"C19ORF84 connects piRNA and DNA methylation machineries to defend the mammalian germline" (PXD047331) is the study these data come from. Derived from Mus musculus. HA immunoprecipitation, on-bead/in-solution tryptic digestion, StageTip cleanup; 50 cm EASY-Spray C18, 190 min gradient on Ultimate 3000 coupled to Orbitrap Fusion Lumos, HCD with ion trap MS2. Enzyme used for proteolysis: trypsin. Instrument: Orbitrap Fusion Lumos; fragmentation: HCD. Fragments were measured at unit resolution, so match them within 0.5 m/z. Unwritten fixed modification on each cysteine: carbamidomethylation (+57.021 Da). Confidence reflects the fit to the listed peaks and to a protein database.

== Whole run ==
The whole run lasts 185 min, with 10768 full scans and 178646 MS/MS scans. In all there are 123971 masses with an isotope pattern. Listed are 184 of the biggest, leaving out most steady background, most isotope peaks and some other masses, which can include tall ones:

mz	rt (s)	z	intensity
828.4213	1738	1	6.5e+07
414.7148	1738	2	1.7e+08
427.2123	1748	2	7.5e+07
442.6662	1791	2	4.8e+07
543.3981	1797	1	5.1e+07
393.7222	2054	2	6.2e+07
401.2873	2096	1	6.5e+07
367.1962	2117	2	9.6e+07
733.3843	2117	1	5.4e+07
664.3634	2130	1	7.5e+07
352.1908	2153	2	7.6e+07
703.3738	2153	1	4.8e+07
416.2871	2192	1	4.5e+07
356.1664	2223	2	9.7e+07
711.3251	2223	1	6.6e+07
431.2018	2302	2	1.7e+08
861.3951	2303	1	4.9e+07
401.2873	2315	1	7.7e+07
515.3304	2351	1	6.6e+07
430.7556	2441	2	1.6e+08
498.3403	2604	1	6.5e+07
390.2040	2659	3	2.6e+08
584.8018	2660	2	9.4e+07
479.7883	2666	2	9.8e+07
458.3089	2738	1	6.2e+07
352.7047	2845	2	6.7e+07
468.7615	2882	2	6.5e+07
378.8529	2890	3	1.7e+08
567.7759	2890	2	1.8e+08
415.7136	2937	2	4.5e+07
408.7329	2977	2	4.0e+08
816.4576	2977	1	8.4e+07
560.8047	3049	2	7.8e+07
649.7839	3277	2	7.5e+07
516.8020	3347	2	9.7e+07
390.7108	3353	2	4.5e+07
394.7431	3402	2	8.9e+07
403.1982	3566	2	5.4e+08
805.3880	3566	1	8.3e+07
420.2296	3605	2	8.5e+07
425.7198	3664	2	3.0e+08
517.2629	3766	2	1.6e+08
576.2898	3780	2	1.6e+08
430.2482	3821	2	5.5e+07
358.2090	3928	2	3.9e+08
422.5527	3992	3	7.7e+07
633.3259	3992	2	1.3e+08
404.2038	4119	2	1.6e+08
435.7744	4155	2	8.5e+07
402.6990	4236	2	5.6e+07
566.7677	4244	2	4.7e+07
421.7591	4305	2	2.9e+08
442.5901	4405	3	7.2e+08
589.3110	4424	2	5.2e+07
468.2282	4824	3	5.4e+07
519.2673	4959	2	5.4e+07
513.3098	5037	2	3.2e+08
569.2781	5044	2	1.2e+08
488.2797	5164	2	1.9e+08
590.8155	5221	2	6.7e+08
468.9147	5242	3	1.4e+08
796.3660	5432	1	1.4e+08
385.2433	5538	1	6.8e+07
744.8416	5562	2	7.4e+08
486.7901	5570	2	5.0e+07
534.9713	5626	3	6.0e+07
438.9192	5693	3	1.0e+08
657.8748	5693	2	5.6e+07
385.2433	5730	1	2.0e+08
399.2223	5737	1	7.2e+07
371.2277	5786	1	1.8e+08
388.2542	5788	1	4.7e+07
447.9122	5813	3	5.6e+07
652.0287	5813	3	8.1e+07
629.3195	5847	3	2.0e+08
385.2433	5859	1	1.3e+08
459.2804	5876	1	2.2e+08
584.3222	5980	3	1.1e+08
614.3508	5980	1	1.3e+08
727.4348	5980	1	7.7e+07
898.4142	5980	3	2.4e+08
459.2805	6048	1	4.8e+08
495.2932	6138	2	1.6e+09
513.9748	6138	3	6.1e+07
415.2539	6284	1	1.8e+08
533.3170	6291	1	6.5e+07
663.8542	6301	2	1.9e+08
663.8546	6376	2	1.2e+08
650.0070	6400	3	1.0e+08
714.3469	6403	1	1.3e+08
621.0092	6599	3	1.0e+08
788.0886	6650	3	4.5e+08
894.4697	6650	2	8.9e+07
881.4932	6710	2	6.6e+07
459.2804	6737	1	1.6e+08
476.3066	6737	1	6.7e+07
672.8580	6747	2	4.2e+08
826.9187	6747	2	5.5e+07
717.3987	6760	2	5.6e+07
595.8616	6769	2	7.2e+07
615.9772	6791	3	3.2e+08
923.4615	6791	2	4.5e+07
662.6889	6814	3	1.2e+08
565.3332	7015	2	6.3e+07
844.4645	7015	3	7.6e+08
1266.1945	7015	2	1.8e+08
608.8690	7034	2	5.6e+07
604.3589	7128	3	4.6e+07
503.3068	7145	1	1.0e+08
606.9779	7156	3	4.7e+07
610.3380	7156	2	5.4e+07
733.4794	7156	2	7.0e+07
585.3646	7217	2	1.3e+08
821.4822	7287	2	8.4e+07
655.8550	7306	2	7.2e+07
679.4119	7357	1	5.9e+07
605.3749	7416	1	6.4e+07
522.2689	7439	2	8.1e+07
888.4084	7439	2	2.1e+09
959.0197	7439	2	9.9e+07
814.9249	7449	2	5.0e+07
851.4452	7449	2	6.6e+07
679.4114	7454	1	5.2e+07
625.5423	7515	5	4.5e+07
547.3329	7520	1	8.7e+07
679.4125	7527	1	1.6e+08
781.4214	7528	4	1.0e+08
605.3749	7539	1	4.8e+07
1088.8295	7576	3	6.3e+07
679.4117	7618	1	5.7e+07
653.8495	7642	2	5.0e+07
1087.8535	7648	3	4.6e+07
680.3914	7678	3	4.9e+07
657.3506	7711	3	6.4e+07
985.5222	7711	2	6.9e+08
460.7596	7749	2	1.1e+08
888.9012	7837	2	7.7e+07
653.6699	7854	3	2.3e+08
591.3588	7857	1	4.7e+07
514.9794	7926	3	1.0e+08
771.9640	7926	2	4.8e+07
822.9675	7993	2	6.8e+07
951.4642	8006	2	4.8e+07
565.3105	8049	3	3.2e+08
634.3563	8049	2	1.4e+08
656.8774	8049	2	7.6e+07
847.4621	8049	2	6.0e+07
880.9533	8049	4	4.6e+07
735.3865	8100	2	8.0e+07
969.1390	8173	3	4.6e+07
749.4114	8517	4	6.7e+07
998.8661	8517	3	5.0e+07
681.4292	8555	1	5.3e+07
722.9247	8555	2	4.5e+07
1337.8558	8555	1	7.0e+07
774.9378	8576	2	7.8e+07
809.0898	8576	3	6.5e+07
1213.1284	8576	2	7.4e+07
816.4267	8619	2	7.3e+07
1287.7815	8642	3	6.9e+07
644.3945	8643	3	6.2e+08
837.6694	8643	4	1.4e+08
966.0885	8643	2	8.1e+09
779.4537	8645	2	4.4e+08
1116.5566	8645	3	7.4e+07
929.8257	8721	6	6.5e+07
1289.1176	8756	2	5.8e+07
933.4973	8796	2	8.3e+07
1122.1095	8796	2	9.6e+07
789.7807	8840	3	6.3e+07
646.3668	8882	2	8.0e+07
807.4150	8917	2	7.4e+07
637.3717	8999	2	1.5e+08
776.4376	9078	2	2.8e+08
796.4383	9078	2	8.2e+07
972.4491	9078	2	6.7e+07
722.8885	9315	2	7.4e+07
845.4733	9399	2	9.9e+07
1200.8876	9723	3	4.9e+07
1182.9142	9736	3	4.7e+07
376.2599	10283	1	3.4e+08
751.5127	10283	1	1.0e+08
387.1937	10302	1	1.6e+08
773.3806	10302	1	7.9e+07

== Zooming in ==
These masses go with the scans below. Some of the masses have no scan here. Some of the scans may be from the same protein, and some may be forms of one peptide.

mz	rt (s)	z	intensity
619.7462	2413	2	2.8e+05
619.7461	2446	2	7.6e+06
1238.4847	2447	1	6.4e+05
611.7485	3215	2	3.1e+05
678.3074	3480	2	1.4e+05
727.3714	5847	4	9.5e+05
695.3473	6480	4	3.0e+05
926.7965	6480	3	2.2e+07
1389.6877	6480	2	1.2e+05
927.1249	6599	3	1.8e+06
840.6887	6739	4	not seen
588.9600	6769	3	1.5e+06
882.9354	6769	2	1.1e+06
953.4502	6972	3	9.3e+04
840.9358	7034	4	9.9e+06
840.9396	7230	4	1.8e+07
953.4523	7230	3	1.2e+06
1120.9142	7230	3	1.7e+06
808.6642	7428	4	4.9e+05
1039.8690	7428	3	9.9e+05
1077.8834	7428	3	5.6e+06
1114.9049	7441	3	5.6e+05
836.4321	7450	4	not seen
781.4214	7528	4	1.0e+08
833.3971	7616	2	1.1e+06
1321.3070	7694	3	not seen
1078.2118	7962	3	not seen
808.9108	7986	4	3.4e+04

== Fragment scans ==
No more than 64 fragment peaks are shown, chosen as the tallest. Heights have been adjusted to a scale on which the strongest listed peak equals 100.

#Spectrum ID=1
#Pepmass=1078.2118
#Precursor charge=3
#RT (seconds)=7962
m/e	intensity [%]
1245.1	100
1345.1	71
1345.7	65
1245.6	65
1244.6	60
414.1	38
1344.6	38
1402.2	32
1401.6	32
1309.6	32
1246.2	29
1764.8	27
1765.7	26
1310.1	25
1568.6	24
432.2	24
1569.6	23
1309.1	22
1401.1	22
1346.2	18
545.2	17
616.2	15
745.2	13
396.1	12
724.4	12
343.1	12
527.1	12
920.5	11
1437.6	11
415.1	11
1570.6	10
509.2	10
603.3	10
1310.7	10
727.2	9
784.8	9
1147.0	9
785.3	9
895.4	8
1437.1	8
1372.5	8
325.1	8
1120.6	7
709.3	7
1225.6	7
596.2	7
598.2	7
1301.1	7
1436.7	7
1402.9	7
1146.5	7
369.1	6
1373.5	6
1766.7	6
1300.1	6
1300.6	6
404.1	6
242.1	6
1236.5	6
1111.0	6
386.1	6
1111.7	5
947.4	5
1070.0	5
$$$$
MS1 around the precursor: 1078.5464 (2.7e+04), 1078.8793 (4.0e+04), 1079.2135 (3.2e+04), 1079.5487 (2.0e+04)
Suggested sequence: N[+0.9840]GSTAIAEPVASLQKPVPVFGCIYEAQQEK
Estimated probability: 0.90
Protein: TP53-binding protein 1 (Tp53bp1, P70399)
Identified fragments:
mz,ion
242.1,b3-H2O
343.1,b4-H2O
386.1,y3-H2O
404.1,y3
414.1,b5-H2O
432.2,b5
527.1,b6-H2O
545.2,b6
598.2,b7-H2O
603.3,y5
616.2,b7
727.2,b8-H2O
745.2,b8
784.8,y13++
895.4,y7
947.4,y16++
1111.0,y19++
1147.0,y20++
1225.6,y10
1245.1,y22++
1300.1,y23-H2O++
1309.6,y23++
1345.1,y24++
1372.5,y11
1373.5,y11 M+1
1401.6,y25++
1437.1,y26++
1568.6,y13
1569.6,y13 M+1
1764.8,y15
1765.7,y15 M+1

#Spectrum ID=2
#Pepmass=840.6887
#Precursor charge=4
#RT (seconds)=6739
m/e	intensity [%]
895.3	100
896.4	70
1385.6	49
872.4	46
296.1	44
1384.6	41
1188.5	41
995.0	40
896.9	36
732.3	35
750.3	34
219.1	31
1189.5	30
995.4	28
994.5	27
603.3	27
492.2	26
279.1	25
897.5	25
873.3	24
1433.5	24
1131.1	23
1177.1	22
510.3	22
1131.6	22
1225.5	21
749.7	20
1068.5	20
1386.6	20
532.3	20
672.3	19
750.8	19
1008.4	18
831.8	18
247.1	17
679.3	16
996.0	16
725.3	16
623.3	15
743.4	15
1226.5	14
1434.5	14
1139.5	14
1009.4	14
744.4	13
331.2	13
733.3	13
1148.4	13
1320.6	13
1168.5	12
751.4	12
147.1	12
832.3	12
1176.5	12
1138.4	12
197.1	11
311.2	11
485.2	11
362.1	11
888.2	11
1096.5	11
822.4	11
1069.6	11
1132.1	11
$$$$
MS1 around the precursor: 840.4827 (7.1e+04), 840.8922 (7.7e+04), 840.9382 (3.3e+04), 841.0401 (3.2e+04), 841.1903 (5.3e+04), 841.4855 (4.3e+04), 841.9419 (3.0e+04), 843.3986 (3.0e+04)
Against scan 1, the neutral mass is about 127.11 Da heavier. Recurring here: scan 1's y5, y7 and y10. Shifted by that mass: scan 1's b6 to 672.3 (b7 here), b7 to 743.4 (b8 here), b8 to 872.4 (b9 here).
Suggested sequence: KNGSTAIAEPVASLQKPVPVFGCIYEAQQEK
Estimated probability: 0.99
Protein: TP53-binding protein 1 (Tp53bp1, P70399)
Identified fragments:
mz,ion
147.1,y1
485.2,b10++
532.3,y4
603.3,y5
672.3,b7
725.3,b8-H2O or b15-H2O++
732.3,y6
733.3,y6 M+1
743.4,b8
872.4,b9
873.3,b9 M+1
895.3,y7
896.4,y7 M+1
896.9,b18++ or y24+++
995.0,b20++
1008.4,y8
1009.4,y8 M+1
1068.5,b11
1069.6,b11 M+1
1096.5,b22++
1139.5,b12
1168.5,y9
1176.5,b23++
1225.5,y10

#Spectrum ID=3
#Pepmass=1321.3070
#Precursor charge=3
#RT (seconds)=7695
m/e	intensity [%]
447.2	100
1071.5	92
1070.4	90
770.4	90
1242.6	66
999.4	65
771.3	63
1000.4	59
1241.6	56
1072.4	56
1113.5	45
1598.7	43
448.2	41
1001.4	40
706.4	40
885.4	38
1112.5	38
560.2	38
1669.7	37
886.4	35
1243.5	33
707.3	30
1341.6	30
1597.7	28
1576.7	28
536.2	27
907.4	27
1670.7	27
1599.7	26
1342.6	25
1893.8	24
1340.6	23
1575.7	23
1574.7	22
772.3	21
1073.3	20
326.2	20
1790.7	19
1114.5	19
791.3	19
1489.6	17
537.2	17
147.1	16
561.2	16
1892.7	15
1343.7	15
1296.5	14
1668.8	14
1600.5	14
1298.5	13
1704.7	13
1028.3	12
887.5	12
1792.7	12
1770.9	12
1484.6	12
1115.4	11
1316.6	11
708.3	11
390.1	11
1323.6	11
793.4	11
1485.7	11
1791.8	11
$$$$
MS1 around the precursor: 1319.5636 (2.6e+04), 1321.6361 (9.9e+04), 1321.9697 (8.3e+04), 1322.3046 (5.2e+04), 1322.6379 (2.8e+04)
Suggested sequence: HSTPIGISNYPESTIATSDVTSESM[+15.9949]VEINDPLLGNEK
Estimated probability: 0.99
Protein: TP53-binding protein 1 (Tp53bp1, P70399)
Identified fragments:
mz,ion
147.1,y1
326.2,b3
390.1,y3
447.2,y4
448.2,y4 M+1
536.2,b5
560.2,y5
561.2,y5 M+1
706.4,b7
770.4,y7
793.4,b8
885.4,y8
907.4,b9
999.4,y9
1070.4,b10
1112.5,y10
1241.6,y11
1296.5,b12
1323.6,y12-NH3
1340.6,y12
1484.6,b14
1485.7,b14 M+1
1574.7,y14
1575.7,y14 M+1
1576.7,y29-NH3++ or y29-H2O++
1597.7,b15
1668.8,b16
1704.7,y32-H2O++
1790.7,y16
1791.8,y16 M+1

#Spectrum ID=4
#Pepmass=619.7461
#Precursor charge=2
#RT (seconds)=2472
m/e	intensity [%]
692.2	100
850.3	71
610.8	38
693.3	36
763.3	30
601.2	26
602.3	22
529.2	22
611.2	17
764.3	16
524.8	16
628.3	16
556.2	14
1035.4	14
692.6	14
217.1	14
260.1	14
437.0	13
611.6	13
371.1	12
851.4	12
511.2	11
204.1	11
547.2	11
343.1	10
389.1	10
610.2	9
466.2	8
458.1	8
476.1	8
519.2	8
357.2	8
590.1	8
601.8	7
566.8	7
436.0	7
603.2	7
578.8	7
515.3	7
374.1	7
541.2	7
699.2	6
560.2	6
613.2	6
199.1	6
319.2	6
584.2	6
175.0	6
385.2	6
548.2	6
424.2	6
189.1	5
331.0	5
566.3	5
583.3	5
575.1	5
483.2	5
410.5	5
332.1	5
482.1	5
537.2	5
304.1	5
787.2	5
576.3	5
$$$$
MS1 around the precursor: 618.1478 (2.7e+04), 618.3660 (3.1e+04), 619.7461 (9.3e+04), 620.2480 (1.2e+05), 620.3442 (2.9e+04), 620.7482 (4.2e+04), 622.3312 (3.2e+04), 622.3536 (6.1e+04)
Suggested sequence: GDSESAPEM[+15.9949]DGK
Estimated probability: 0.99
Protein: TP53-binding protein 1 (Tp53bp1, P70399)
Identified fragments:
mz,ion
204.1,y2
260.1,b3
319.2,y3
371.1,b4-H2O
389.1,b4
458.1,b5-H2O
466.2,y4
476.1,b5
519.2,a6
524.8,y10-H2O++
529.2,b6-H2O
547.2,b6
610.8,parent-H2O++
692.2,y6
763.3,y7
764.3,y7 M+1
850.3,y8
851.4,y8 M+1
1035.4,b10

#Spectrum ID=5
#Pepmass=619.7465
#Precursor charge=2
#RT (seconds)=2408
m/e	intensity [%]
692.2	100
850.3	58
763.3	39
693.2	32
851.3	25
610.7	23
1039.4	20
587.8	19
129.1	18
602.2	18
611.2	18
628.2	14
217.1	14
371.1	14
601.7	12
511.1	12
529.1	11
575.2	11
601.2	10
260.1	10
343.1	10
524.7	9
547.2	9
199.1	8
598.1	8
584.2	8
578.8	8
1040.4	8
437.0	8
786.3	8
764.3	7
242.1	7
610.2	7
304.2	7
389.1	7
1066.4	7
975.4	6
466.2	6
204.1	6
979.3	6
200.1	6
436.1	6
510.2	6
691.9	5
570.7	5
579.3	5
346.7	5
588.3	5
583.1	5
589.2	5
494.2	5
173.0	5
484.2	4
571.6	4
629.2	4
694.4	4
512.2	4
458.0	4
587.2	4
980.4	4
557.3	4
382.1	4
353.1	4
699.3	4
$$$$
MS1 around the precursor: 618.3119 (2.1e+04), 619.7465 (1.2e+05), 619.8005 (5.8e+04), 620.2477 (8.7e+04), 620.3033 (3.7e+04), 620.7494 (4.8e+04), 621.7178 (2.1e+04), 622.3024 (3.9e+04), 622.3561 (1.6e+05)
The same precursor as scan 4. The peaks in common include scan 4's b3, b4, b6, y2, y4, y6, y7 and y8.
Suggested sequence: GDSESAPEM[+15.9949]DGK
Estimated probability: 0.99
Protein: TP53-binding protein 1 (Tp53bp1, P70399)
Identified fragments:
mz,ion
129.1,y1-H2O
173.0,b2
204.1,y2
242.1,b3-H2O
260.1,b3
346.7,y6++
371.1,b4-H2O
382.1,y7++
389.1,b4
466.2,y4
524.7,y10-H2O++
529.1,b6-H2O
547.2,b6
610.7,parent-H2O++
692.2,y6
693.2,y6 M+1
763.3,y7
764.3,y7 M+1
850.3,y8
851.3,y8 M+1
1066.4,y10

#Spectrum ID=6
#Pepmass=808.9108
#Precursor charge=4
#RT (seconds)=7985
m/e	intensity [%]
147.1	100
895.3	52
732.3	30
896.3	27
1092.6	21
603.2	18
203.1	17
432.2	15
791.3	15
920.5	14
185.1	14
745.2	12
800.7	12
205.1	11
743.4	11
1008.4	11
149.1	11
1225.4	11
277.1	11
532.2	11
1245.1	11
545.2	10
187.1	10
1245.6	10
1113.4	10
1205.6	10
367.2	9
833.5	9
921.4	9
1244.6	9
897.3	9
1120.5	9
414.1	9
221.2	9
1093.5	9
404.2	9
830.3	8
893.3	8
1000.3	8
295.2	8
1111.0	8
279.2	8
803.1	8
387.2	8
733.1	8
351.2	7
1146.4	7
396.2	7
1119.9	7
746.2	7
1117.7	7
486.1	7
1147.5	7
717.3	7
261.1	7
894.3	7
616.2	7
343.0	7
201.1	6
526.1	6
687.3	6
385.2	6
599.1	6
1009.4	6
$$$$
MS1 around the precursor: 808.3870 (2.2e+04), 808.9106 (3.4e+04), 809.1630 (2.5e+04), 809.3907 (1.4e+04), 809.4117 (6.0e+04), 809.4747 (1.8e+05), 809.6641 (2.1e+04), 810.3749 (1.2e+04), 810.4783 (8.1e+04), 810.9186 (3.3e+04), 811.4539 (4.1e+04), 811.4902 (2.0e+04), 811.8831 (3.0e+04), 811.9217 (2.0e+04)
The same neutral mass as scan 1, in a different charge state and at about the same time. Shared peaks include that scan's b7, b8, y3, y5, y7, y10, y19++ and y22++.
Suggested sequence: N[+0.9840]GSTAIAEPVASLQKPVPVFGCIYEAQQEK
Estimated probability: 0.95
Protein: TP53-binding protein 1 (Tp53bp1, P70399)
Identified fragments:
mz,ion
147.1,y1
343.0,b4-H2O
387.2,y3-NH3
404.2,y3
414.1,b5-H2O
432.2,b5
532.2,y4
545.2,b6
599.1,b7-NH3
603.2,y5
616.2,b7
717.3,a8
732.3,y6
733.1,y6 M+1
745.2,b8
746.2,b8 M+1
830.3,y22+++
895.3,y7
896.3,y7 M+1
1008.4,y8
1009.4,y8 M+1
1111.0,y19++
1113.4,b22++
1146.4,y20++
1225.4,y10
1245.1,y22++

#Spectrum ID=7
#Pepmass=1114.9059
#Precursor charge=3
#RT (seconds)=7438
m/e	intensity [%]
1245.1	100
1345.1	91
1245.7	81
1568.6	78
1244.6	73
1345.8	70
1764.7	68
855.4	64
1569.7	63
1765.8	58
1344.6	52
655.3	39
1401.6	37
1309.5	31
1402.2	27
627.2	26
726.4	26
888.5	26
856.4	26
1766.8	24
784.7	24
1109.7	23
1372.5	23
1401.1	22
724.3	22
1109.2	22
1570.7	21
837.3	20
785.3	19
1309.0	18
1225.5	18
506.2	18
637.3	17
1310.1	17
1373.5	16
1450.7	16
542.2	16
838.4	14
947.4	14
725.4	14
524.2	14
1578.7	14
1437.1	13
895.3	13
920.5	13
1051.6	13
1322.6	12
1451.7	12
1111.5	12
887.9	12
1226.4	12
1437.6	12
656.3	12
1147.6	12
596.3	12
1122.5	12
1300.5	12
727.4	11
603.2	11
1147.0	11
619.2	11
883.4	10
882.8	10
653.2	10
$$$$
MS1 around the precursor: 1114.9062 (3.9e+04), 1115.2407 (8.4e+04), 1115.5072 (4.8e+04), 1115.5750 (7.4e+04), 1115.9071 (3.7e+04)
Compared with scan 2, this peptide measures about 17.03 Da lighter. Recurring here: scan 2's y5, y7 and y10. Shifted by that mass: scan 2's b7 to 655.3, b8 to 726.4, b9 to 855.4, b11 to 1051.6, b12 to 1122.5.
Suggested sequence: KN[-17.0265]GSTAIAEPVASLQKPVPVFGCIYEAQQEK
Estimated probability: 0.70
Protein: TP53-binding protein 1 (Tp53bp1, P70399), if the peptide is right
Identified fragments:
mz,ion
524.2,b6-H2O
542.2,b6
603.2,y5
627.2,a7
637.3,b7-H2O
655.3,b7
656.3,b7 M+1
726.4,b8
727.4,b8 M+1
837.3,b9-H2O
855.4,b9
856.4,b9 M+1
883.4,y15++
888.5,b18++
895.3,y7
947.4,y16++
1051.6,b11
1109.2,parent-H2O+++
1111.5,y19++
1122.5,b12
1147.0,y20++
1225.5,y10
1226.4,y10 M+1
1245.1,y22++
1309.5,y23++
1322.6,b14
1345.1,y24++
1372.5,y11
1373.5,y11 M+1
1401.6,y25++
1437.1,y26++
1450.7,b15
1451.7,b15 M+1
1568.6,y13
1569.7,y13 M+1
1578.7,b16
1764.7,y15
1765.8,y15 M+1

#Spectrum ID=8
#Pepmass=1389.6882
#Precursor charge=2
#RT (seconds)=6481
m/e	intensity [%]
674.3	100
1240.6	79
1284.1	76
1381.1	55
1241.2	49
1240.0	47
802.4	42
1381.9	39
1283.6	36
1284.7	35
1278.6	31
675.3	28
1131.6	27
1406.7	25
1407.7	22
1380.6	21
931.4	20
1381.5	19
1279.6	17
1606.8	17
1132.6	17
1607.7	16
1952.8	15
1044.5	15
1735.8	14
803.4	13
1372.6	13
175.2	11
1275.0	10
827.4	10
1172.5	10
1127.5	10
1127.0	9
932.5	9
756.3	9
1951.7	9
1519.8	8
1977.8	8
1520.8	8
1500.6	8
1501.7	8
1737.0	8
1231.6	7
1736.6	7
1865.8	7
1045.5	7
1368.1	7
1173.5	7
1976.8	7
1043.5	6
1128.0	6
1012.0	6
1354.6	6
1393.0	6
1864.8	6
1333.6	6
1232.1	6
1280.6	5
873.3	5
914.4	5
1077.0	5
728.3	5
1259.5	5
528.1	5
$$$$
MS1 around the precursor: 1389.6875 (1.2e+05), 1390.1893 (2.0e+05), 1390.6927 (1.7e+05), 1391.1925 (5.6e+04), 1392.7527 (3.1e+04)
Suggested sequence: LVSPETEASEESLQFSLEKPTTAER
Estimated probability: 0.99
Protein: TP53-binding protein 1 (Tp53bp1, P70399)
Identified fragments:
mz,ion
175.2,y1
674.3,y6
675.3,y6 M+1
728.3,a7
756.3,b7
802.4,y7
803.4,y7 M+1
827.4,b8
931.4,y8
932.5,y8 M+1
1012.0,y18++
1043.5,b10
1044.5,y9
1045.5,y9 M+1
1077.0,y19++
1127.5,y20++
1131.6,y10
1132.6,y10 M+1
1172.5,b11
1173.5,b11 M+1
1240.0,y22++
1259.5,b12
1278.6,y11
1279.6,y11 M+1
1283.6,y23++
1333.6,y24++
1354.6,b13-H2O
1372.6,b13
1381.1,parent-H2O++
1406.7,y12
1407.7,y12 M+1
1500.6,b14
1519.8,y13
1520.8,y13 M+1
1606.8,y14
1607.7,y14 M+1
1735.8,y15
1736.6,y15 M+1
1864.8,y16
1865.8,y16 M+1
1951.7,y17
1976.8,b18
1977.8,b18 M+1

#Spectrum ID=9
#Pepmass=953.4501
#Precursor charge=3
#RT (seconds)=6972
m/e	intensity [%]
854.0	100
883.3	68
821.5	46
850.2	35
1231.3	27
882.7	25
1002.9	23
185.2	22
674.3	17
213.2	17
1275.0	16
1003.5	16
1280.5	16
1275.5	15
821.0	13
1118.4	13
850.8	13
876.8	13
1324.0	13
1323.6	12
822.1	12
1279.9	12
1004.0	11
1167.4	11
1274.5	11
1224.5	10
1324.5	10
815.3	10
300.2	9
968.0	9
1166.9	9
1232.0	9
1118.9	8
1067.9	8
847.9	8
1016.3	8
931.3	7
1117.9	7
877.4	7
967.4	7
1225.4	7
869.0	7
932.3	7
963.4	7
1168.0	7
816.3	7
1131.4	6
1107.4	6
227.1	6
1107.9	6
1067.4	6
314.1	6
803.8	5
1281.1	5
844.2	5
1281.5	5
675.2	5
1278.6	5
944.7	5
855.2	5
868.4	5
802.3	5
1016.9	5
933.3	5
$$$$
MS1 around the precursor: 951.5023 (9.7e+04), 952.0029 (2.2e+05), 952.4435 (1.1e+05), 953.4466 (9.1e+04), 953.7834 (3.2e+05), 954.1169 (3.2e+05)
Relative to scan 8, the neutral mass is about 79.97 Da heavier. Shared peaks include scan 8's y6, y7, y8, y10 and y11. Shifted by that mass, divided by the ion's charge: that scan's y20++ to 1167.4, y22++ to 1280.5, y23++ to 1323.6.
Suggested sequence: LVSPETEAS[+79.9663]EESLQFSLEKPTTAER
Estimated probability: 0.90
Alternative assignments: LVSPETEASEES[+79.9663]LQFSLEKPTTAER 0.05
Protein: TP53-binding protein 1 (Tp53bp1, P70399)
Identified fragments, taking the likeliest candidate:
mz,ion
185.2,a2
213.2,b2
300.2,b3
674.3,y6
675.2,y6 M+1
802.3,y7
803.8,y14++
821.5,y21+++
850.2,y23-H3PO4+++
854.0,y22+++
868.4,y15++
931.3,y8
967.4,y17-H3PO4++
1002.9,y18-H3PO4++
1016.3,y17++
1067.4,y19-H3PO4++
1117.9,y20-H3PO4++
1131.4,y10
1167.4,y20++
1224.5,a11
1232.0,y21++
1278.6,y11
1280.5,y22++
1323.6,y23++

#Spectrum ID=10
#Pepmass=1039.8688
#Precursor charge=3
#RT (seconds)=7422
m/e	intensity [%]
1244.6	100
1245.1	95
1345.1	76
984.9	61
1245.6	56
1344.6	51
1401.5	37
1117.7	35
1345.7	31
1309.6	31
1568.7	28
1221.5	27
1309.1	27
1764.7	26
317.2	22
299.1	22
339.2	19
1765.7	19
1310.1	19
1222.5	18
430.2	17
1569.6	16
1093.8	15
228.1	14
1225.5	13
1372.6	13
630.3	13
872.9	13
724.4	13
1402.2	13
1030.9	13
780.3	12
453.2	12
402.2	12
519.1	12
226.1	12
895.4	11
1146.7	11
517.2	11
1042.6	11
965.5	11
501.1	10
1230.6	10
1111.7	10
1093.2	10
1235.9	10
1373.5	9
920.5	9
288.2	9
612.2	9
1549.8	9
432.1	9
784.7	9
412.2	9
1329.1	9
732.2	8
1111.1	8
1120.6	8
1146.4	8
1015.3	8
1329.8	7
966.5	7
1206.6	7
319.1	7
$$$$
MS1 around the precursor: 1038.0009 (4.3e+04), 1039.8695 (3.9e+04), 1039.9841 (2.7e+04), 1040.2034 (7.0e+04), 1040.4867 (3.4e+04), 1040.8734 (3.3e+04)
Relative to scan 2, the neutral mass is about 242.14 Da lighter. The peaks in common include that scan's y6, y7 and y10. Moved by the same mass: that scan's b7 to 430.2 (b5 here), b8 to 501.1 (b6 here), b9 to 630.3 (b7 here).
Suggested sequence: GSTAIAEPVASLQKPVPVFGCIYEAQQEK
Estimated probability: 0.90
Protein: TP53-binding protein 1 (Tp53bp1, P70399)
Identified fragments:
mz,ion
228.1,b3-H2O
299.1,b4-H2O
317.2,b4
402.2,a5
412.2,b5-H2O
430.2,b5
501.1,b6
612.2,b7-H2O
630.3,b7
732.2,y6
784.7,y13++
895.4,y7
1111.1,y19++
1146.7,y20++
1225.5,y10
1244.6,y22++
1309.6,y23++
1345.1,y24++
1372.6,y11
1373.5,y11 M+1
1401.5,y25++
1549.8,b16
1568.7,y13
1569.6,y13 M+1
1764.7,y15
1765.7,y15 M+1

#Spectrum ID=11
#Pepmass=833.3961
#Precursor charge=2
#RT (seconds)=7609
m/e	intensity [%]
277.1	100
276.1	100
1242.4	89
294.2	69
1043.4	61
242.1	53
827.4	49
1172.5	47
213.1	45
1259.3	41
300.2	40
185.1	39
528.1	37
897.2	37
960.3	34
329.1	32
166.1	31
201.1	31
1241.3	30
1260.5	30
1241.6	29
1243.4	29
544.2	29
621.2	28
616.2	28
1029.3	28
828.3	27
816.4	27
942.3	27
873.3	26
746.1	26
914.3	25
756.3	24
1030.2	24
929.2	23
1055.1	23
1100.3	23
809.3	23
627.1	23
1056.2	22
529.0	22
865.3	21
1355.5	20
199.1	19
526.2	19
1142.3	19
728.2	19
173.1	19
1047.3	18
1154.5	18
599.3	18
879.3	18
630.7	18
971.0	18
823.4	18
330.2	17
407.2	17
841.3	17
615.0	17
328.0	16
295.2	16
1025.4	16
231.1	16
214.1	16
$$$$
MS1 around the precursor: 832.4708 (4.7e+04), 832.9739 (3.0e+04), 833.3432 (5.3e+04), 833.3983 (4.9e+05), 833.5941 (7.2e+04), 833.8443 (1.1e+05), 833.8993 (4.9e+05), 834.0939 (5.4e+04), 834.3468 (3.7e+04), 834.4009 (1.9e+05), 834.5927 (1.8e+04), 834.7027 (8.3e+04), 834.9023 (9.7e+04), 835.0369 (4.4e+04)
Against scan 8, the neutral mass is about 1112.58 Da lighter. Recurring here: that scan's b7, b8, b10 and b11. Moved by the same mass: scan 8's y11 to 166.1 (y1 here), y12 to 294.2 (y2 here), y13 to 407.2 (y3 here).
Suggested sequence: LVSPETEASEESLQF
Estimated probability: 0.99
Protein: TP53-binding protein 1 (Tp53bp1, P70399)
Identified fragments:
mz,ion
166.1,y1
185.1,a2
213.1,b2
276.1,y2-H2O
277.1,y2-NH3
294.2,y2
300.2,b3
407.2,y3
526.2,b5
599.3,a6
756.3,b7
809.3,b8-H2O
827.4,b8
828.3,b8 M+1
914.3,b9
1025.4,b10-H2O
1043.4,b10
1154.5,b11-H2O
1172.5,b11
1241.6,b12-H2O

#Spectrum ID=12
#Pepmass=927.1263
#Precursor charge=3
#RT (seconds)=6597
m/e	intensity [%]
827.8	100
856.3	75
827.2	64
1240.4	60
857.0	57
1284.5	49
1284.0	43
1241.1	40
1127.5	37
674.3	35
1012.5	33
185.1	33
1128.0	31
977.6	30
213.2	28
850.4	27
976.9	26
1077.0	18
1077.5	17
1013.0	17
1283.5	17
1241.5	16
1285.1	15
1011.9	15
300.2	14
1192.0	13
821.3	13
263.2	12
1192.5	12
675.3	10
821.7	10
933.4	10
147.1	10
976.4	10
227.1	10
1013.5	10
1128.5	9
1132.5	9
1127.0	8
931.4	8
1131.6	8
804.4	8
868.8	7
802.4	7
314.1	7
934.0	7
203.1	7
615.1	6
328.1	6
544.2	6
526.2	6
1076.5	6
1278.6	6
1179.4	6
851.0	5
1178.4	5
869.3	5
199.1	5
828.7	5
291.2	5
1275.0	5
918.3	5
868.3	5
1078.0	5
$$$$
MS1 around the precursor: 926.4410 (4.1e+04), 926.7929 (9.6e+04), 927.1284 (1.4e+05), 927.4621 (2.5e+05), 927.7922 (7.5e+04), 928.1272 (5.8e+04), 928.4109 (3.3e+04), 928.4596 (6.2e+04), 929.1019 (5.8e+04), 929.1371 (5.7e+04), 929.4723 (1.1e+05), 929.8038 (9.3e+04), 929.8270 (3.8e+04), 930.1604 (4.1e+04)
Relative to scan 8, this peptide measures about 1.00 Da heavier. The peaks in common include scan 8's y7, y8, y10, y11, y18++, y19++, y20++ and y22++.
Suggested sequence: LVSPETEASEESLQ[+0.9840]FSLEKPTTAER
Estimated probability: 0.90
Protein: TP53-binding protein 1 (Tp53bp1, P70399)
Identified fragments:
mz,ion
185.1,a2
199.1,b4++
213.2,b2
300.2,b3
526.2,b5
674.3,y6
675.3,y6 M+1
802.4,y7
804.4,y14++
827.8,y22+++
856.3,y23+++
868.3,b16++
931.4,y8
933.4,y16++
976.9,y17++
1012.5,y18++
1077.0,y19++
1127.5,y20++
1131.6,y10
1192.0,y21++
1240.4,y22++
1278.6,y11
1284.5,y23++

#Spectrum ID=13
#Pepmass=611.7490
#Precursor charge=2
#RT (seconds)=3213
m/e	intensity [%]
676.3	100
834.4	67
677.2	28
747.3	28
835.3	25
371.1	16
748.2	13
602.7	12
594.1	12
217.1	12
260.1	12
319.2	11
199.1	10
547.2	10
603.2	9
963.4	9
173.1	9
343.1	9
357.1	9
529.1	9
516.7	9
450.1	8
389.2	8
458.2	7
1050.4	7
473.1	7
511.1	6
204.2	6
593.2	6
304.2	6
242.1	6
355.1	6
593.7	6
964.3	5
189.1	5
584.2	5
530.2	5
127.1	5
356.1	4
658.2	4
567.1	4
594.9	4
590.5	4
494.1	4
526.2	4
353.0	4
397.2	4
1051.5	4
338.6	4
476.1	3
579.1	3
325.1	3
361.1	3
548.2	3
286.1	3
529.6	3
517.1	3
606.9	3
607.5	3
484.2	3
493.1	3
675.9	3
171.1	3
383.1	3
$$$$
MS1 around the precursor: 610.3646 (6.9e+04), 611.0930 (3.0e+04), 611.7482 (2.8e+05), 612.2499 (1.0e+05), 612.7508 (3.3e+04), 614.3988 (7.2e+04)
Against scan 4, this peptide measures about 15.99 Da lighter. Recurring here: scan 4's b3, b4, b5, b6, y2 and y3. Moved by the same mass: that scan's y4 to 450.1, y6 to 676.3, y7 to 747.3, y8 to 834.4.
Suggested sequence: GDSESAPEMDGK
Estimated probability: 0.99
Protein: TP53-binding protein 1 (Tp53bp1, P70399)
Identified fragments:
mz,ion
173.1,b2
204.2,y2
242.1,b3-H2O
260.1,b3
319.2,y3
338.6,y6++
361.1,a4
371.1,b4-H2O
389.2,b4
450.1,y4
458.2,b5-H2O
476.1,b5
516.7,y10-H2O++
529.1,b6-H2O
547.2,b6
548.2,b6 M+1
579.1,y5
602.7,parent-H2O++
658.2,y6-H2O
676.3,y6
677.2,y6 M+1
747.3,y7
748.2,y7 M+1
834.4,y8
835.3,y8 M+1
963.4,y9
964.3,y9 M+1
1050.4,y10
1051.5,y10 M+1

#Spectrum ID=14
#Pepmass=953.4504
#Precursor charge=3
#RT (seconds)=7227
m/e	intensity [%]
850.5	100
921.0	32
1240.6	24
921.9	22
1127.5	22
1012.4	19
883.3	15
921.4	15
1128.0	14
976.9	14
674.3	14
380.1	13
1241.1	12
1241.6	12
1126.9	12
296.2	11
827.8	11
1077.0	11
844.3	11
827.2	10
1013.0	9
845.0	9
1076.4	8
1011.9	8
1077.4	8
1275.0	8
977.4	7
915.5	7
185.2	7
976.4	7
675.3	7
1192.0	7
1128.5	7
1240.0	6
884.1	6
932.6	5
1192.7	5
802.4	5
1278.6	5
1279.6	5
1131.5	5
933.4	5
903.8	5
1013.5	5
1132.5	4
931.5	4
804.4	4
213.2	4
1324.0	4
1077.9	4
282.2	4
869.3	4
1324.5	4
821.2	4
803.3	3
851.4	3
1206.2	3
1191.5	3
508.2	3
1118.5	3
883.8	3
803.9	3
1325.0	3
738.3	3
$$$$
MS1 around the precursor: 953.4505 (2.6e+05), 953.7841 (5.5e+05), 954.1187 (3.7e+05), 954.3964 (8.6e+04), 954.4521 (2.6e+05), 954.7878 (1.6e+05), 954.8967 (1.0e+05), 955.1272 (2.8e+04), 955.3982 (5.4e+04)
Same precursor as scan 9, but 4 min later. A modification may sit on another residue here, which would move the fragments between the two sites. Recurring here: that scan's b2, y6, y7, y8, y10, y11 and y14++.
Suggested sequence: LVS[+79.9663]PETEASEESLQFSLEKPTTAER
Estimated probability: 0.98
Protein: TP53-binding protein 1 (Tp53bp1, P70399)
Identified fragments:
mz,ion
185.2,a2
213.2,b2
282.2,b3-H3PO4
380.1,b3
508.2,b5-H3PO4
674.3,y6
675.3,y6 M+1
738.3,b7-H3PO4
802.4,y7
803.3,y7 M+1
803.9,y14++
827.2,y22+++
850.5,y23-H3PO4+++
915.5,b17-H3PO4++
921.0,parent-H3PO4+++
931.5,y8
976.9,y17++
1012.4,y18++
1077.0,y19++
1127.5,y20++
1131.5,y10
1132.5,y10 M+1
1191.5,y21++
1240.6,y22++
1278.6,y11
1279.6,y11 M+1

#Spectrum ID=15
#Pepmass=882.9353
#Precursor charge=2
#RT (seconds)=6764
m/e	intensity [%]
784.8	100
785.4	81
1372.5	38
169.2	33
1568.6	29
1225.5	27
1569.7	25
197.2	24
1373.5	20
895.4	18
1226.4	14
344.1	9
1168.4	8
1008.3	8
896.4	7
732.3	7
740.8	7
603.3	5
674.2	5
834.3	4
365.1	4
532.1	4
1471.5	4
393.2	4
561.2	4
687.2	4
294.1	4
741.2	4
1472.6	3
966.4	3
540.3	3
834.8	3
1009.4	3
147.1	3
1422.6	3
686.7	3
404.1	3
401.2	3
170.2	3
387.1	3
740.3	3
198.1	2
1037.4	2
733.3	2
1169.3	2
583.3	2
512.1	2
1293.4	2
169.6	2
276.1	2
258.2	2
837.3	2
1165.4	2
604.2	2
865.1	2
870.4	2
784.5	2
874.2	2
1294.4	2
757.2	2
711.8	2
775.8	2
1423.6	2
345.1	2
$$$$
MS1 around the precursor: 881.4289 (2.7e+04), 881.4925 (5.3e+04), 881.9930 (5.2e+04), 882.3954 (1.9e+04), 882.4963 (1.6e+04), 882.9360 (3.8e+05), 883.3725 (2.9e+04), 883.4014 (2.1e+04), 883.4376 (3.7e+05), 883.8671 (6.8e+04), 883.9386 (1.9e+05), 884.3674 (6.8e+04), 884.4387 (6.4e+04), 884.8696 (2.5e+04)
Relative to scan 10, this peptide measures about 1352.73 Da lighter. The peaks in common include scan 10's y6, y7, y10, y11, y13 and y13++. Shifted by that mass: scan 10's b16 to 197.2 (b2 here).
Suggested sequence: PVPVFGCIYEAQQEK
Estimated probability: 0.99
Protein: TP53-binding protein 1 (Tp53bp1, P70399)
Identified fragments:
mz,ion
147.1,y1
169.2,a2
197.2,b2
294.1,b3
365.1,a4
387.1,y3-NH3
393.2,b4
404.1,y3
512.1,a5
532.1,y4
540.3,b5
603.3,y5
604.2,y5 M+1
686.7,y11++
732.3,y6
733.3,y6 M+1
740.3,b7-NH3
757.2,b7
784.8,y13++
834.3,y14++
870.4,b8
895.4,y7
896.4,y7 M+1
1008.3,y8
1009.4,y8 M+1
1168.4,y9
1169.3,y9 M+1
1225.5,y10
1226.4,y10 M+1
1372.5,y11
1373.5,y11 M+1
1568.6,y13
1569.7,y13 M+1

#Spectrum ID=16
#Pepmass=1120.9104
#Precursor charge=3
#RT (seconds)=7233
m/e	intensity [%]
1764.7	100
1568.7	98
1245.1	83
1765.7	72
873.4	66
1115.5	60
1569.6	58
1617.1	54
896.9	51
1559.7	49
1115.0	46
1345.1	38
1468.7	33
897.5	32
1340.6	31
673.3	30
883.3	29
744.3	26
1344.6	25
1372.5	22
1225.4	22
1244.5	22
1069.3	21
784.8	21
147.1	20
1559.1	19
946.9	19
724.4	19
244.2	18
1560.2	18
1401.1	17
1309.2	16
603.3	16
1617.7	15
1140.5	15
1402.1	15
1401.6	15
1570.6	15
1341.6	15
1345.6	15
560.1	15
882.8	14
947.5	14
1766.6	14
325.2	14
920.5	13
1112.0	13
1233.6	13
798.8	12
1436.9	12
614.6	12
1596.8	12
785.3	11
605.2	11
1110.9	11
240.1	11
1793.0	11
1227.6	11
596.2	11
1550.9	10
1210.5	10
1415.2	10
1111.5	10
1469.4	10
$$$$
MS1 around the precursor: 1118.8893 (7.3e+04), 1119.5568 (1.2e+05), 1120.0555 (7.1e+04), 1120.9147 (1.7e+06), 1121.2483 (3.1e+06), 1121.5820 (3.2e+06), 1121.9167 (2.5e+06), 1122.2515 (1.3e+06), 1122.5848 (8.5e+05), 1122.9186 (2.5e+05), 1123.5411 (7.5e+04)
Compared with scan 2, this peptide measures about 0.98 Da heavier. Shared peaks include scan 2's y1, y5 and y10.
Suggested sequence: KN[+0.9840]GSTAIAEPVASLQKPVPVFGCIYEAQQEK
Estimated probability: 0.95
Protein: TP53-binding protein 1 (Tp53bp1, P70399)
Identified fragments:
mz,ion
147.1,y1
244.2,b2
560.1,b6
603.3,y5
673.3,b7
744.3,b8
784.8,y13++
798.8,b16++
873.4,b9
883.3,y15++
896.9,b18++
946.9,y16++
1110.9,y19++
1115.0,parent-H2O+++
1140.5,b12
1210.5,b13-NH3
1225.4,y10
1227.6,b13
1233.6,b24++
1245.1,y22++
1309.2,y23++
1340.6,b14
1341.6,b14 M+1
1345.1,y24++
1372.5,y11
1401.1,y25++
1415.2,b27++
1436.9,y26++
1468.7,b15
1559.7,y29++
1568.7,y13
1569.6,y13 M+1
1596.8,b16
1617.1,y30++
1764.7,y15
1765.7,y15 M+1
1793.0,b18

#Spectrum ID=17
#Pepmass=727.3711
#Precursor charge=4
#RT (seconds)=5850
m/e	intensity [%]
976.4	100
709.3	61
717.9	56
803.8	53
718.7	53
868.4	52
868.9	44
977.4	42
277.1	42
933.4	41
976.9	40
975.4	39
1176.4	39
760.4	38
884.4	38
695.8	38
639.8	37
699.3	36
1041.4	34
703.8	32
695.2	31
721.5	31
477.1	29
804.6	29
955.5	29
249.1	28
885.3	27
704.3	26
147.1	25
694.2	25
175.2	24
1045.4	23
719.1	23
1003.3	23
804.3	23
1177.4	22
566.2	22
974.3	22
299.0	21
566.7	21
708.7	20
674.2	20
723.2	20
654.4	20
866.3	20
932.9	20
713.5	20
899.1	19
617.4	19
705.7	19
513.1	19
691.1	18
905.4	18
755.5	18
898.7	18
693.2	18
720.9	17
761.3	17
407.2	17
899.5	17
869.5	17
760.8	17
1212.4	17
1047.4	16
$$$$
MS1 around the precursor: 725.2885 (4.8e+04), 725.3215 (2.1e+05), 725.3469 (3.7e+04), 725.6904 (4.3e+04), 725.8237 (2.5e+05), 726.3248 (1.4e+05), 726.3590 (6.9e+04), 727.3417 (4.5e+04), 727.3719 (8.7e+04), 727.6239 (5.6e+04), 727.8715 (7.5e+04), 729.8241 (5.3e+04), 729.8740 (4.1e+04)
Against scan 8, the neutral mass is about 128.09 Da heavier. Recurring here: scan 8's y1 and y6. Moved by the same mass: scan 8's b7 to 884.4 (b8 here), b8 to 955.5 (b9 here).
Suggested sequence: KLVSPETEASEESLQFSLEKPTTAER
Estimated probability: 0.99
Protein: TP53-binding protein 1 (Tp53bp1, P70399)
Identified fragments:
mz,ion
175.2,y1
639.8,y11++
654.4,b6
674.2,y6
703.8,y12++
723.2,parent-H2O++++
755.5,b7
760.4,y13++
803.8,y14++
868.4,y15++
884.4,b8
885.3,b8 M+1
933.4,y16++
955.5,b9
976.4,y17++

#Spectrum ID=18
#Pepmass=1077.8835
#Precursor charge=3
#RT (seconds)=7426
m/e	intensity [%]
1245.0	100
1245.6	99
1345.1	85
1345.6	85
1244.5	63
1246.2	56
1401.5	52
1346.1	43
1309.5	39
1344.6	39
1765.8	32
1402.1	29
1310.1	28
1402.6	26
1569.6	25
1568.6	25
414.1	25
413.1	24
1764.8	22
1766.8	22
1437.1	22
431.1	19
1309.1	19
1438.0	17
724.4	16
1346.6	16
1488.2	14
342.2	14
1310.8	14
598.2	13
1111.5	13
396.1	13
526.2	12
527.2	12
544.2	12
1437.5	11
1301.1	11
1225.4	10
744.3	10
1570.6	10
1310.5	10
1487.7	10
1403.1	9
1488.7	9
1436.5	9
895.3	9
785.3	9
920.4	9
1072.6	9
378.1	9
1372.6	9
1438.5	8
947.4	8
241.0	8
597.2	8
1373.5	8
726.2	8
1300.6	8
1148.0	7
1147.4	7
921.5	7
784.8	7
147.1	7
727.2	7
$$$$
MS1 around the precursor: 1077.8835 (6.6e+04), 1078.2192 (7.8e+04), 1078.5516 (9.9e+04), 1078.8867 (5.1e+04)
Against scan 1, the neutral mass is about 0.98 Da lighter. Shared peaks include that scan's y13++, y15, y16++, y22++, y23++, y24++, y25++ and y26++.
Suggested sequence: NGSTAIAEPVASLQKPVPVFGCIYEAQQEK
Estimated probability: 0.90
Protein: TP53-binding protein 1 (Tp53bp1, P70399)
Identified fragments:
mz,ion
147.1,y1
241.0,b3-H2O
342.2,b4-H2O
413.1,b5-H2O
414.1,b5-NH3
431.1,b5
526.2,b6-H2O
544.2,b6
597.2,b7-H2O
598.2,b7-NH3
726.2,b8-H2O
744.3,b8
784.8,y13++
895.3,y7
947.4,y16++
1111.5,y19++
1225.4,y10
1245.0,y22++
1309.5,y23++
1345.1,y24++
1372.6,y11
1373.5,y11 M+1
1401.5,y25++
1437.1,y26++
1487.7,y27++
1568.6,y13
1569.6,y13 M+1
1764.8,y15

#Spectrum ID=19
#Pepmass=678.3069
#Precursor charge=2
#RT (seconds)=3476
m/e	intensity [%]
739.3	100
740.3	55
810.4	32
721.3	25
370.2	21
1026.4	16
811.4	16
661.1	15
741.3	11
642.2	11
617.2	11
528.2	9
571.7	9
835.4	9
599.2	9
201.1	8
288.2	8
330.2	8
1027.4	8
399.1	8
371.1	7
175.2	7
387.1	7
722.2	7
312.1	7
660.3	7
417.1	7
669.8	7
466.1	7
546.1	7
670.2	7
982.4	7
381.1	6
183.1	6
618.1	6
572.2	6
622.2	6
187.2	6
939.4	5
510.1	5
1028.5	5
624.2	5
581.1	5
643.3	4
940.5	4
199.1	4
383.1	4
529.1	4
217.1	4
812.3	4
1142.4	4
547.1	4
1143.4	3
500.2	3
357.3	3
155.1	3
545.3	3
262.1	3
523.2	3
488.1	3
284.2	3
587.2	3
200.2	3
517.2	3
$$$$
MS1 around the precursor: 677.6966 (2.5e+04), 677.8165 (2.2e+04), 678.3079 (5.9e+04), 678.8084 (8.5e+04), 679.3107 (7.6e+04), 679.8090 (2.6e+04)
Suggested sequence: EAQ[+0.9840]SEAPPSAPDR
Estimated probability: 0.99
Protein: TP53-binding protein 1 (Tp53bp1, P70399)
Identified fragments:
mz,ion
175.2,y1
183.1,b2-H2O
201.1,b2
312.1,b3-H2O
330.2,b3
370.2,y7++ or y3-NH3
387.1,y3
399.1,b4-H2O
417.1,b4
528.2,b5-H2O or y5-NH3
545.3,y5
546.1,b5
599.2,b6-H2O
617.2,b6
642.2,y6
643.3,y6 M+1
721.3,y7-H2O
739.3,y7
740.3,y7 M+1
810.4,y8
939.4,y9
1026.4,y10
1027.4,y10 M+1

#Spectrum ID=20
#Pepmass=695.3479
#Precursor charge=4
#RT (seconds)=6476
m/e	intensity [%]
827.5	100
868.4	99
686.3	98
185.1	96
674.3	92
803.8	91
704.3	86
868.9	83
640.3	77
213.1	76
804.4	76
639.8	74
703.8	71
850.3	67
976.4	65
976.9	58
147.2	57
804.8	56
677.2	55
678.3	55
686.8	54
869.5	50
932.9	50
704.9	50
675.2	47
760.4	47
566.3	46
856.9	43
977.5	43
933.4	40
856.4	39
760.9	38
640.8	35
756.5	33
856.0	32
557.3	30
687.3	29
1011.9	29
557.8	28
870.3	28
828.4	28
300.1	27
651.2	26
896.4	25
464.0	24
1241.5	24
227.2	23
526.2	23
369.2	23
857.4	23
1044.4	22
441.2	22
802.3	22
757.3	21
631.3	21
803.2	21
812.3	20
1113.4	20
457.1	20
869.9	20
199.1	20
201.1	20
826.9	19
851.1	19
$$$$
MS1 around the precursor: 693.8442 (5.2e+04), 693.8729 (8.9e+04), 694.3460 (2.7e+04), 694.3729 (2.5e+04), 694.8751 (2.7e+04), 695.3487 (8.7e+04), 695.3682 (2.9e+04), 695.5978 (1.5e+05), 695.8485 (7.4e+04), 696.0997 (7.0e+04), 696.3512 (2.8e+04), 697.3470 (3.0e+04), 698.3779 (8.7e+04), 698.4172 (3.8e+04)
The same neutral mass as scan 8, at another charge and at about the same time. Shared peaks include scan 8's b7, b8, y6, y7 and y18++.
Suggested sequence: LVSPETEASEESLQFSLEKPTTAER
Estimated probability: 0.99
Protein: TP53-binding protein 1 (Tp53bp1, P70399)
Identified fragments:
mz,ion
185.1,a2
199.1,b4++
213.1,b2
300.1,b3
369.2,a4
526.2,b5
566.3,y10++
674.3,y6
675.2,y6 M+1
686.8,b13++
704.3,y12++
756.5,b7
760.4,y13++
802.3,y7
803.8,y14++
827.5,b8
828.4,b8 M+1
856.4,y23+++
868.9,y15++
896.4,b9-H2O
932.9,y16++
976.4,y17++
1011.9,y18++
1044.4,y9 or b19-H2O++
1241.5,b12-H2O

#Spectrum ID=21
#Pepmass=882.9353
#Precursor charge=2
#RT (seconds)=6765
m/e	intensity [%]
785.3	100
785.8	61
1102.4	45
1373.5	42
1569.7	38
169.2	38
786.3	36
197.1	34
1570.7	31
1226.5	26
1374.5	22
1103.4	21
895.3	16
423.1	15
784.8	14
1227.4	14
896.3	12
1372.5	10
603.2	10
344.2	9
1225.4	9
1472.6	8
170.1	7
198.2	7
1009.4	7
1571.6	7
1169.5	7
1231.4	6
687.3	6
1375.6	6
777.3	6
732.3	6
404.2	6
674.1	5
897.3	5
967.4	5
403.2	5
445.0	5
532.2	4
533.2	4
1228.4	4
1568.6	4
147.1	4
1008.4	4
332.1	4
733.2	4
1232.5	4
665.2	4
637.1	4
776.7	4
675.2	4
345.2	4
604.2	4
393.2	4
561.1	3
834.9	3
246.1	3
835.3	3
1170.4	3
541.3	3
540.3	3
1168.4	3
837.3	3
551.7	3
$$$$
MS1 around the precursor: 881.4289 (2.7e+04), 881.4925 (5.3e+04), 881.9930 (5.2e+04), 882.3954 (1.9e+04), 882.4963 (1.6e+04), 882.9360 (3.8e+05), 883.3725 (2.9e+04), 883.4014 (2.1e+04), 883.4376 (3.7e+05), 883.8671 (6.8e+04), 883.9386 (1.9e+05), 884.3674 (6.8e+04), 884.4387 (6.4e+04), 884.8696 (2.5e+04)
Same precursor as scan 15 and at about the same time. Shared peaks include scan 15's y6, y7, y8, y9, y10, y11, y13 and y13++.
Suggested sequence: PVPVFGCIYEAQQEK
Estimated probability: 0.99
Protein: TP53-binding protein 1 (Tp53bp1, P70399)
Identified fragments:
mz,ion
147.1,y1
169.2,a2
197.1,b2
393.2,b4
404.2,y3
532.2,y4
540.3,b5
603.2,y5
604.2,y5 M+1
732.3,y6
785.3,y13++
895.3,y7
896.3,y7 M+1
1008.4,y8
1168.4,y9
1225.4,y10
1372.5,y11
1472.6,b13-NH3
1568.6,y13

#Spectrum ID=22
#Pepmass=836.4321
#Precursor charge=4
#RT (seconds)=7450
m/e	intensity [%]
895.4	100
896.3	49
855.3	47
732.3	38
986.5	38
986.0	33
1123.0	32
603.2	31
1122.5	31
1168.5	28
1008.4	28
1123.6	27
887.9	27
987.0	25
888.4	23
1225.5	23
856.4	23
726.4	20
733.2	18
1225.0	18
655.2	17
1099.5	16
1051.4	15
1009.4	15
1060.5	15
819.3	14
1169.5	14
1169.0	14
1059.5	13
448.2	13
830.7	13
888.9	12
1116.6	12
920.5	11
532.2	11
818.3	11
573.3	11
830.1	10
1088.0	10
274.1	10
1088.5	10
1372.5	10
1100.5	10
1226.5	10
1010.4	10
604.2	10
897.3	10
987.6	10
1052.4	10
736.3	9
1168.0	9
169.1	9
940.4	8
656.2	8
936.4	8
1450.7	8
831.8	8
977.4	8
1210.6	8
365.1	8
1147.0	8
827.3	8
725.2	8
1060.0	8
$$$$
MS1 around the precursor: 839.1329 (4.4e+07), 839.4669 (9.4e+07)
Relative to scan 2, this peptide measures about 17.03 Da lighter. The peaks in common include that scan's y4, y5, y6, y7, y8, y9 and y10. Shifted by that mass, divided by the ion's charge: scan 2's b7 to 655.2, b8 to 726.4, b9 to 855.3, b12 to 1122.5, b20++ to 986.5.
Suggested sequence: KN[-17.0265]GSTAIAEPVASLQKPVPVFGCIYEAQQEK
Estimated probability: 0.65
Protein: TP53-binding protein 1 (Tp53bp1, P70399), if the peptide is right
Identified fragments:
mz,ion
448.2,y7++
532.2,y4
603.2,y5
604.2,y5 M+1
655.2,b7
656.2,b7 M+1
726.4,b8
732.3,y6
733.2,y6 M+1
736.3,y12++
827.3,a9
855.3,b9
856.4,b9 M+1
887.9,b18++
895.4,y7
896.3,y7 M+1
936.4,b19++
986.5,b20++
1008.4,y8
1009.4,y8 M+1
1059.5,b21++
1088.0,b22++
1122.5,b12
1147.0,y20++
1168.0,b23++
1168.5,y9
1225.0,b24++
1225.5,y10
1226.5,y10 M+1
1372.5,y11
1450.7,b15

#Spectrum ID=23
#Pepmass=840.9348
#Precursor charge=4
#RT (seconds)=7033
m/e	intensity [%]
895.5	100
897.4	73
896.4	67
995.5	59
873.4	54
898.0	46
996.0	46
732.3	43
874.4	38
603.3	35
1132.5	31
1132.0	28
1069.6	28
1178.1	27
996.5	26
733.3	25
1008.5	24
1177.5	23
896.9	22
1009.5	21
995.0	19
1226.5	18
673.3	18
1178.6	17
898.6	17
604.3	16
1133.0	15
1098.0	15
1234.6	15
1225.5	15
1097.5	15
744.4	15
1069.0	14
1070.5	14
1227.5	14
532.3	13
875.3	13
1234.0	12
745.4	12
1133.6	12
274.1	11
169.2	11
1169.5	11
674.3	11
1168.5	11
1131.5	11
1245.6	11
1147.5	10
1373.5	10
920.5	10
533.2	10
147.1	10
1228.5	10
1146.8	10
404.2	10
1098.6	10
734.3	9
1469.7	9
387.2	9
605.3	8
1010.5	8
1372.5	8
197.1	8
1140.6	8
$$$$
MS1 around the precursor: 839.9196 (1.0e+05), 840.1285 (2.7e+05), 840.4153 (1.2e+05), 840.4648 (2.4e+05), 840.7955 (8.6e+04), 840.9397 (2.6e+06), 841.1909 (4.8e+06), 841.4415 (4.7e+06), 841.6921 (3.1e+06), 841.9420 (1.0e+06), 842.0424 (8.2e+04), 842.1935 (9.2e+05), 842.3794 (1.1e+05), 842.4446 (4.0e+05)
The same neutral mass as scan 16, in a different charge state, but 3 min earlier. The peaks in common include scan 16's b9, b12, b18++, b24++, y1, y5, y10 and y11.
Suggested sequence: KN[+0.9840]GSTAIAEPVASLQKPVPVFGCIYEAQQEK
Estimated probability: 0.90
Protein: TP53-binding protein 1 (Tp53bp1, P70399)
Identified fragments:
mz,ion
147.1,y1
387.2,y3-NH3
404.2,y3
532.3,y4
603.3,y5
604.3,y5 M+1
673.3,b7
732.3,y6
733.3,y6 M+1
744.4,b8
873.4,b9
874.4,b9 M+1
895.5,y7
896.4,y7 M+1
897.4,b18++
995.5,b20++
1008.5,y8
1069.0,b21++
1069.6,b11
1070.5,b11 M+1
1097.5,b22++
1140.6,b12
1146.8,y20++
1168.5,y9
1177.5,b23++
1225.5,y10
1234.0,b24++
1372.5,y11

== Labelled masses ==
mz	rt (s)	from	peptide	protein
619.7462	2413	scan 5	GDSESAPEM[+15.9949]DGK	Tp53bp1
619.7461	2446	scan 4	GDSESAPEM[+15.9949]DGK	Tp53bp1
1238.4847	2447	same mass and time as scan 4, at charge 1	GDSESAPEM[+15.9949]DGK	Tp53bp1
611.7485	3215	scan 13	GDSESAPEMDGK	Tp53bp1
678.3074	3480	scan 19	EAQ[+0.9840]SEAPPSAPDR	Tp53bp1
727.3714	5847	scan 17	KLVSPETEASEESLQFSLEKPTTAER	Tp53bp1
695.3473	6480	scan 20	LVSPETEASEESLQFSLEKPTTAER	Tp53bp1
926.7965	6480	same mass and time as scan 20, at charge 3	LVSPETEASEESLQFSLEKPTTAER	Tp53bp1
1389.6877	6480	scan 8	LVSPETEASEESLQFSLEKPTTAER	Tp53bp1
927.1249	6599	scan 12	LVSPETEASEESLQ[+0.9840]FSLEKPTTAER	Tp53bp1
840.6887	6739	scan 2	KNGSTAIAEPVASLQKPVPVFGCIYEAQQEK	Tp53bp1
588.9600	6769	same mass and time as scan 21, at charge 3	PVPVFGCIYEAQQEK	Tp53bp1
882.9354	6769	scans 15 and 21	PVPVFGCIYEAQQEK	Tp53bp1
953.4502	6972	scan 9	LVSPETEAS[+79.9663]EESLQFSLEKPTTAER (site uncertain)	Tp53bp1
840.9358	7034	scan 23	KN[+0.9840]GSTAIAEPVASLQKPVPVFGCIYEAQQEK	Tp53bp1
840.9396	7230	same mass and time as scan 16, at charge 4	KN[+0.9840]GSTAIAEPVASLQKPVPVFGCIYEAQQEK	Tp53bp1
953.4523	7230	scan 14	LVS[+79.9663]PETEASEESLQFSLEKPTTAER	Tp53bp1
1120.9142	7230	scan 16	KN[+0.9840]GSTAIAEPVASLQKPVPVFGCIYEAQQEK	Tp53bp1
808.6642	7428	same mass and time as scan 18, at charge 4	NGSTAIAEPVASLQKPVPVFGCIYEAQQEK	Tp53bp1
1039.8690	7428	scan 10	GSTAIAEPVASLQKPVPVFGCIYEAQQEK	Tp53bp1
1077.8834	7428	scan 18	NGSTAIAEPVASLQKPVPVFGCIYEAQQEK	Tp53bp1
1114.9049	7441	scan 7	KN[-17.0265]GSTAIAEPVASLQKPVPVFGCIYEAQQEK (uncertain)	Tp53bp1, if the peptide is right
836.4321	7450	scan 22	KN[-17.0265]GSTAIAEPVASLQKPVPVFGCIYEAQQEK (uncertain)	Tp53bp1, if the peptide is right
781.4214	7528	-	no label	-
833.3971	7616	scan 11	LVSPETEASEESLQF	Tp53bp1
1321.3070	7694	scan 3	HSTPIGISNYPESTIATSDVTSESM[+15.9949]VEINDPLLGNEK	Tp53bp1
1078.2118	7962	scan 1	N[+0.9840]GSTAIAEPVASLQKPVPVFGCIYEAQQEK	Tp53bp1
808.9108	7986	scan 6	N[+0.9840]GSTAIAEPVASLQKPVPVFGCIYEAQQEK	Tp53bp1

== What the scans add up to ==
- Scans 1, 2, 3, 4, 5, 6, 8, 9, 10, 11, 12, 13, 14, 15, 16, 17, 18, 19, 20, 21 and 23: 10 peptides of TP53-binding protein 1 (Tp53bp1, P70399). These scans cover residues 926-974 and 980-1049 of its 1969 residues. Scans 7 and 22 may belong here too.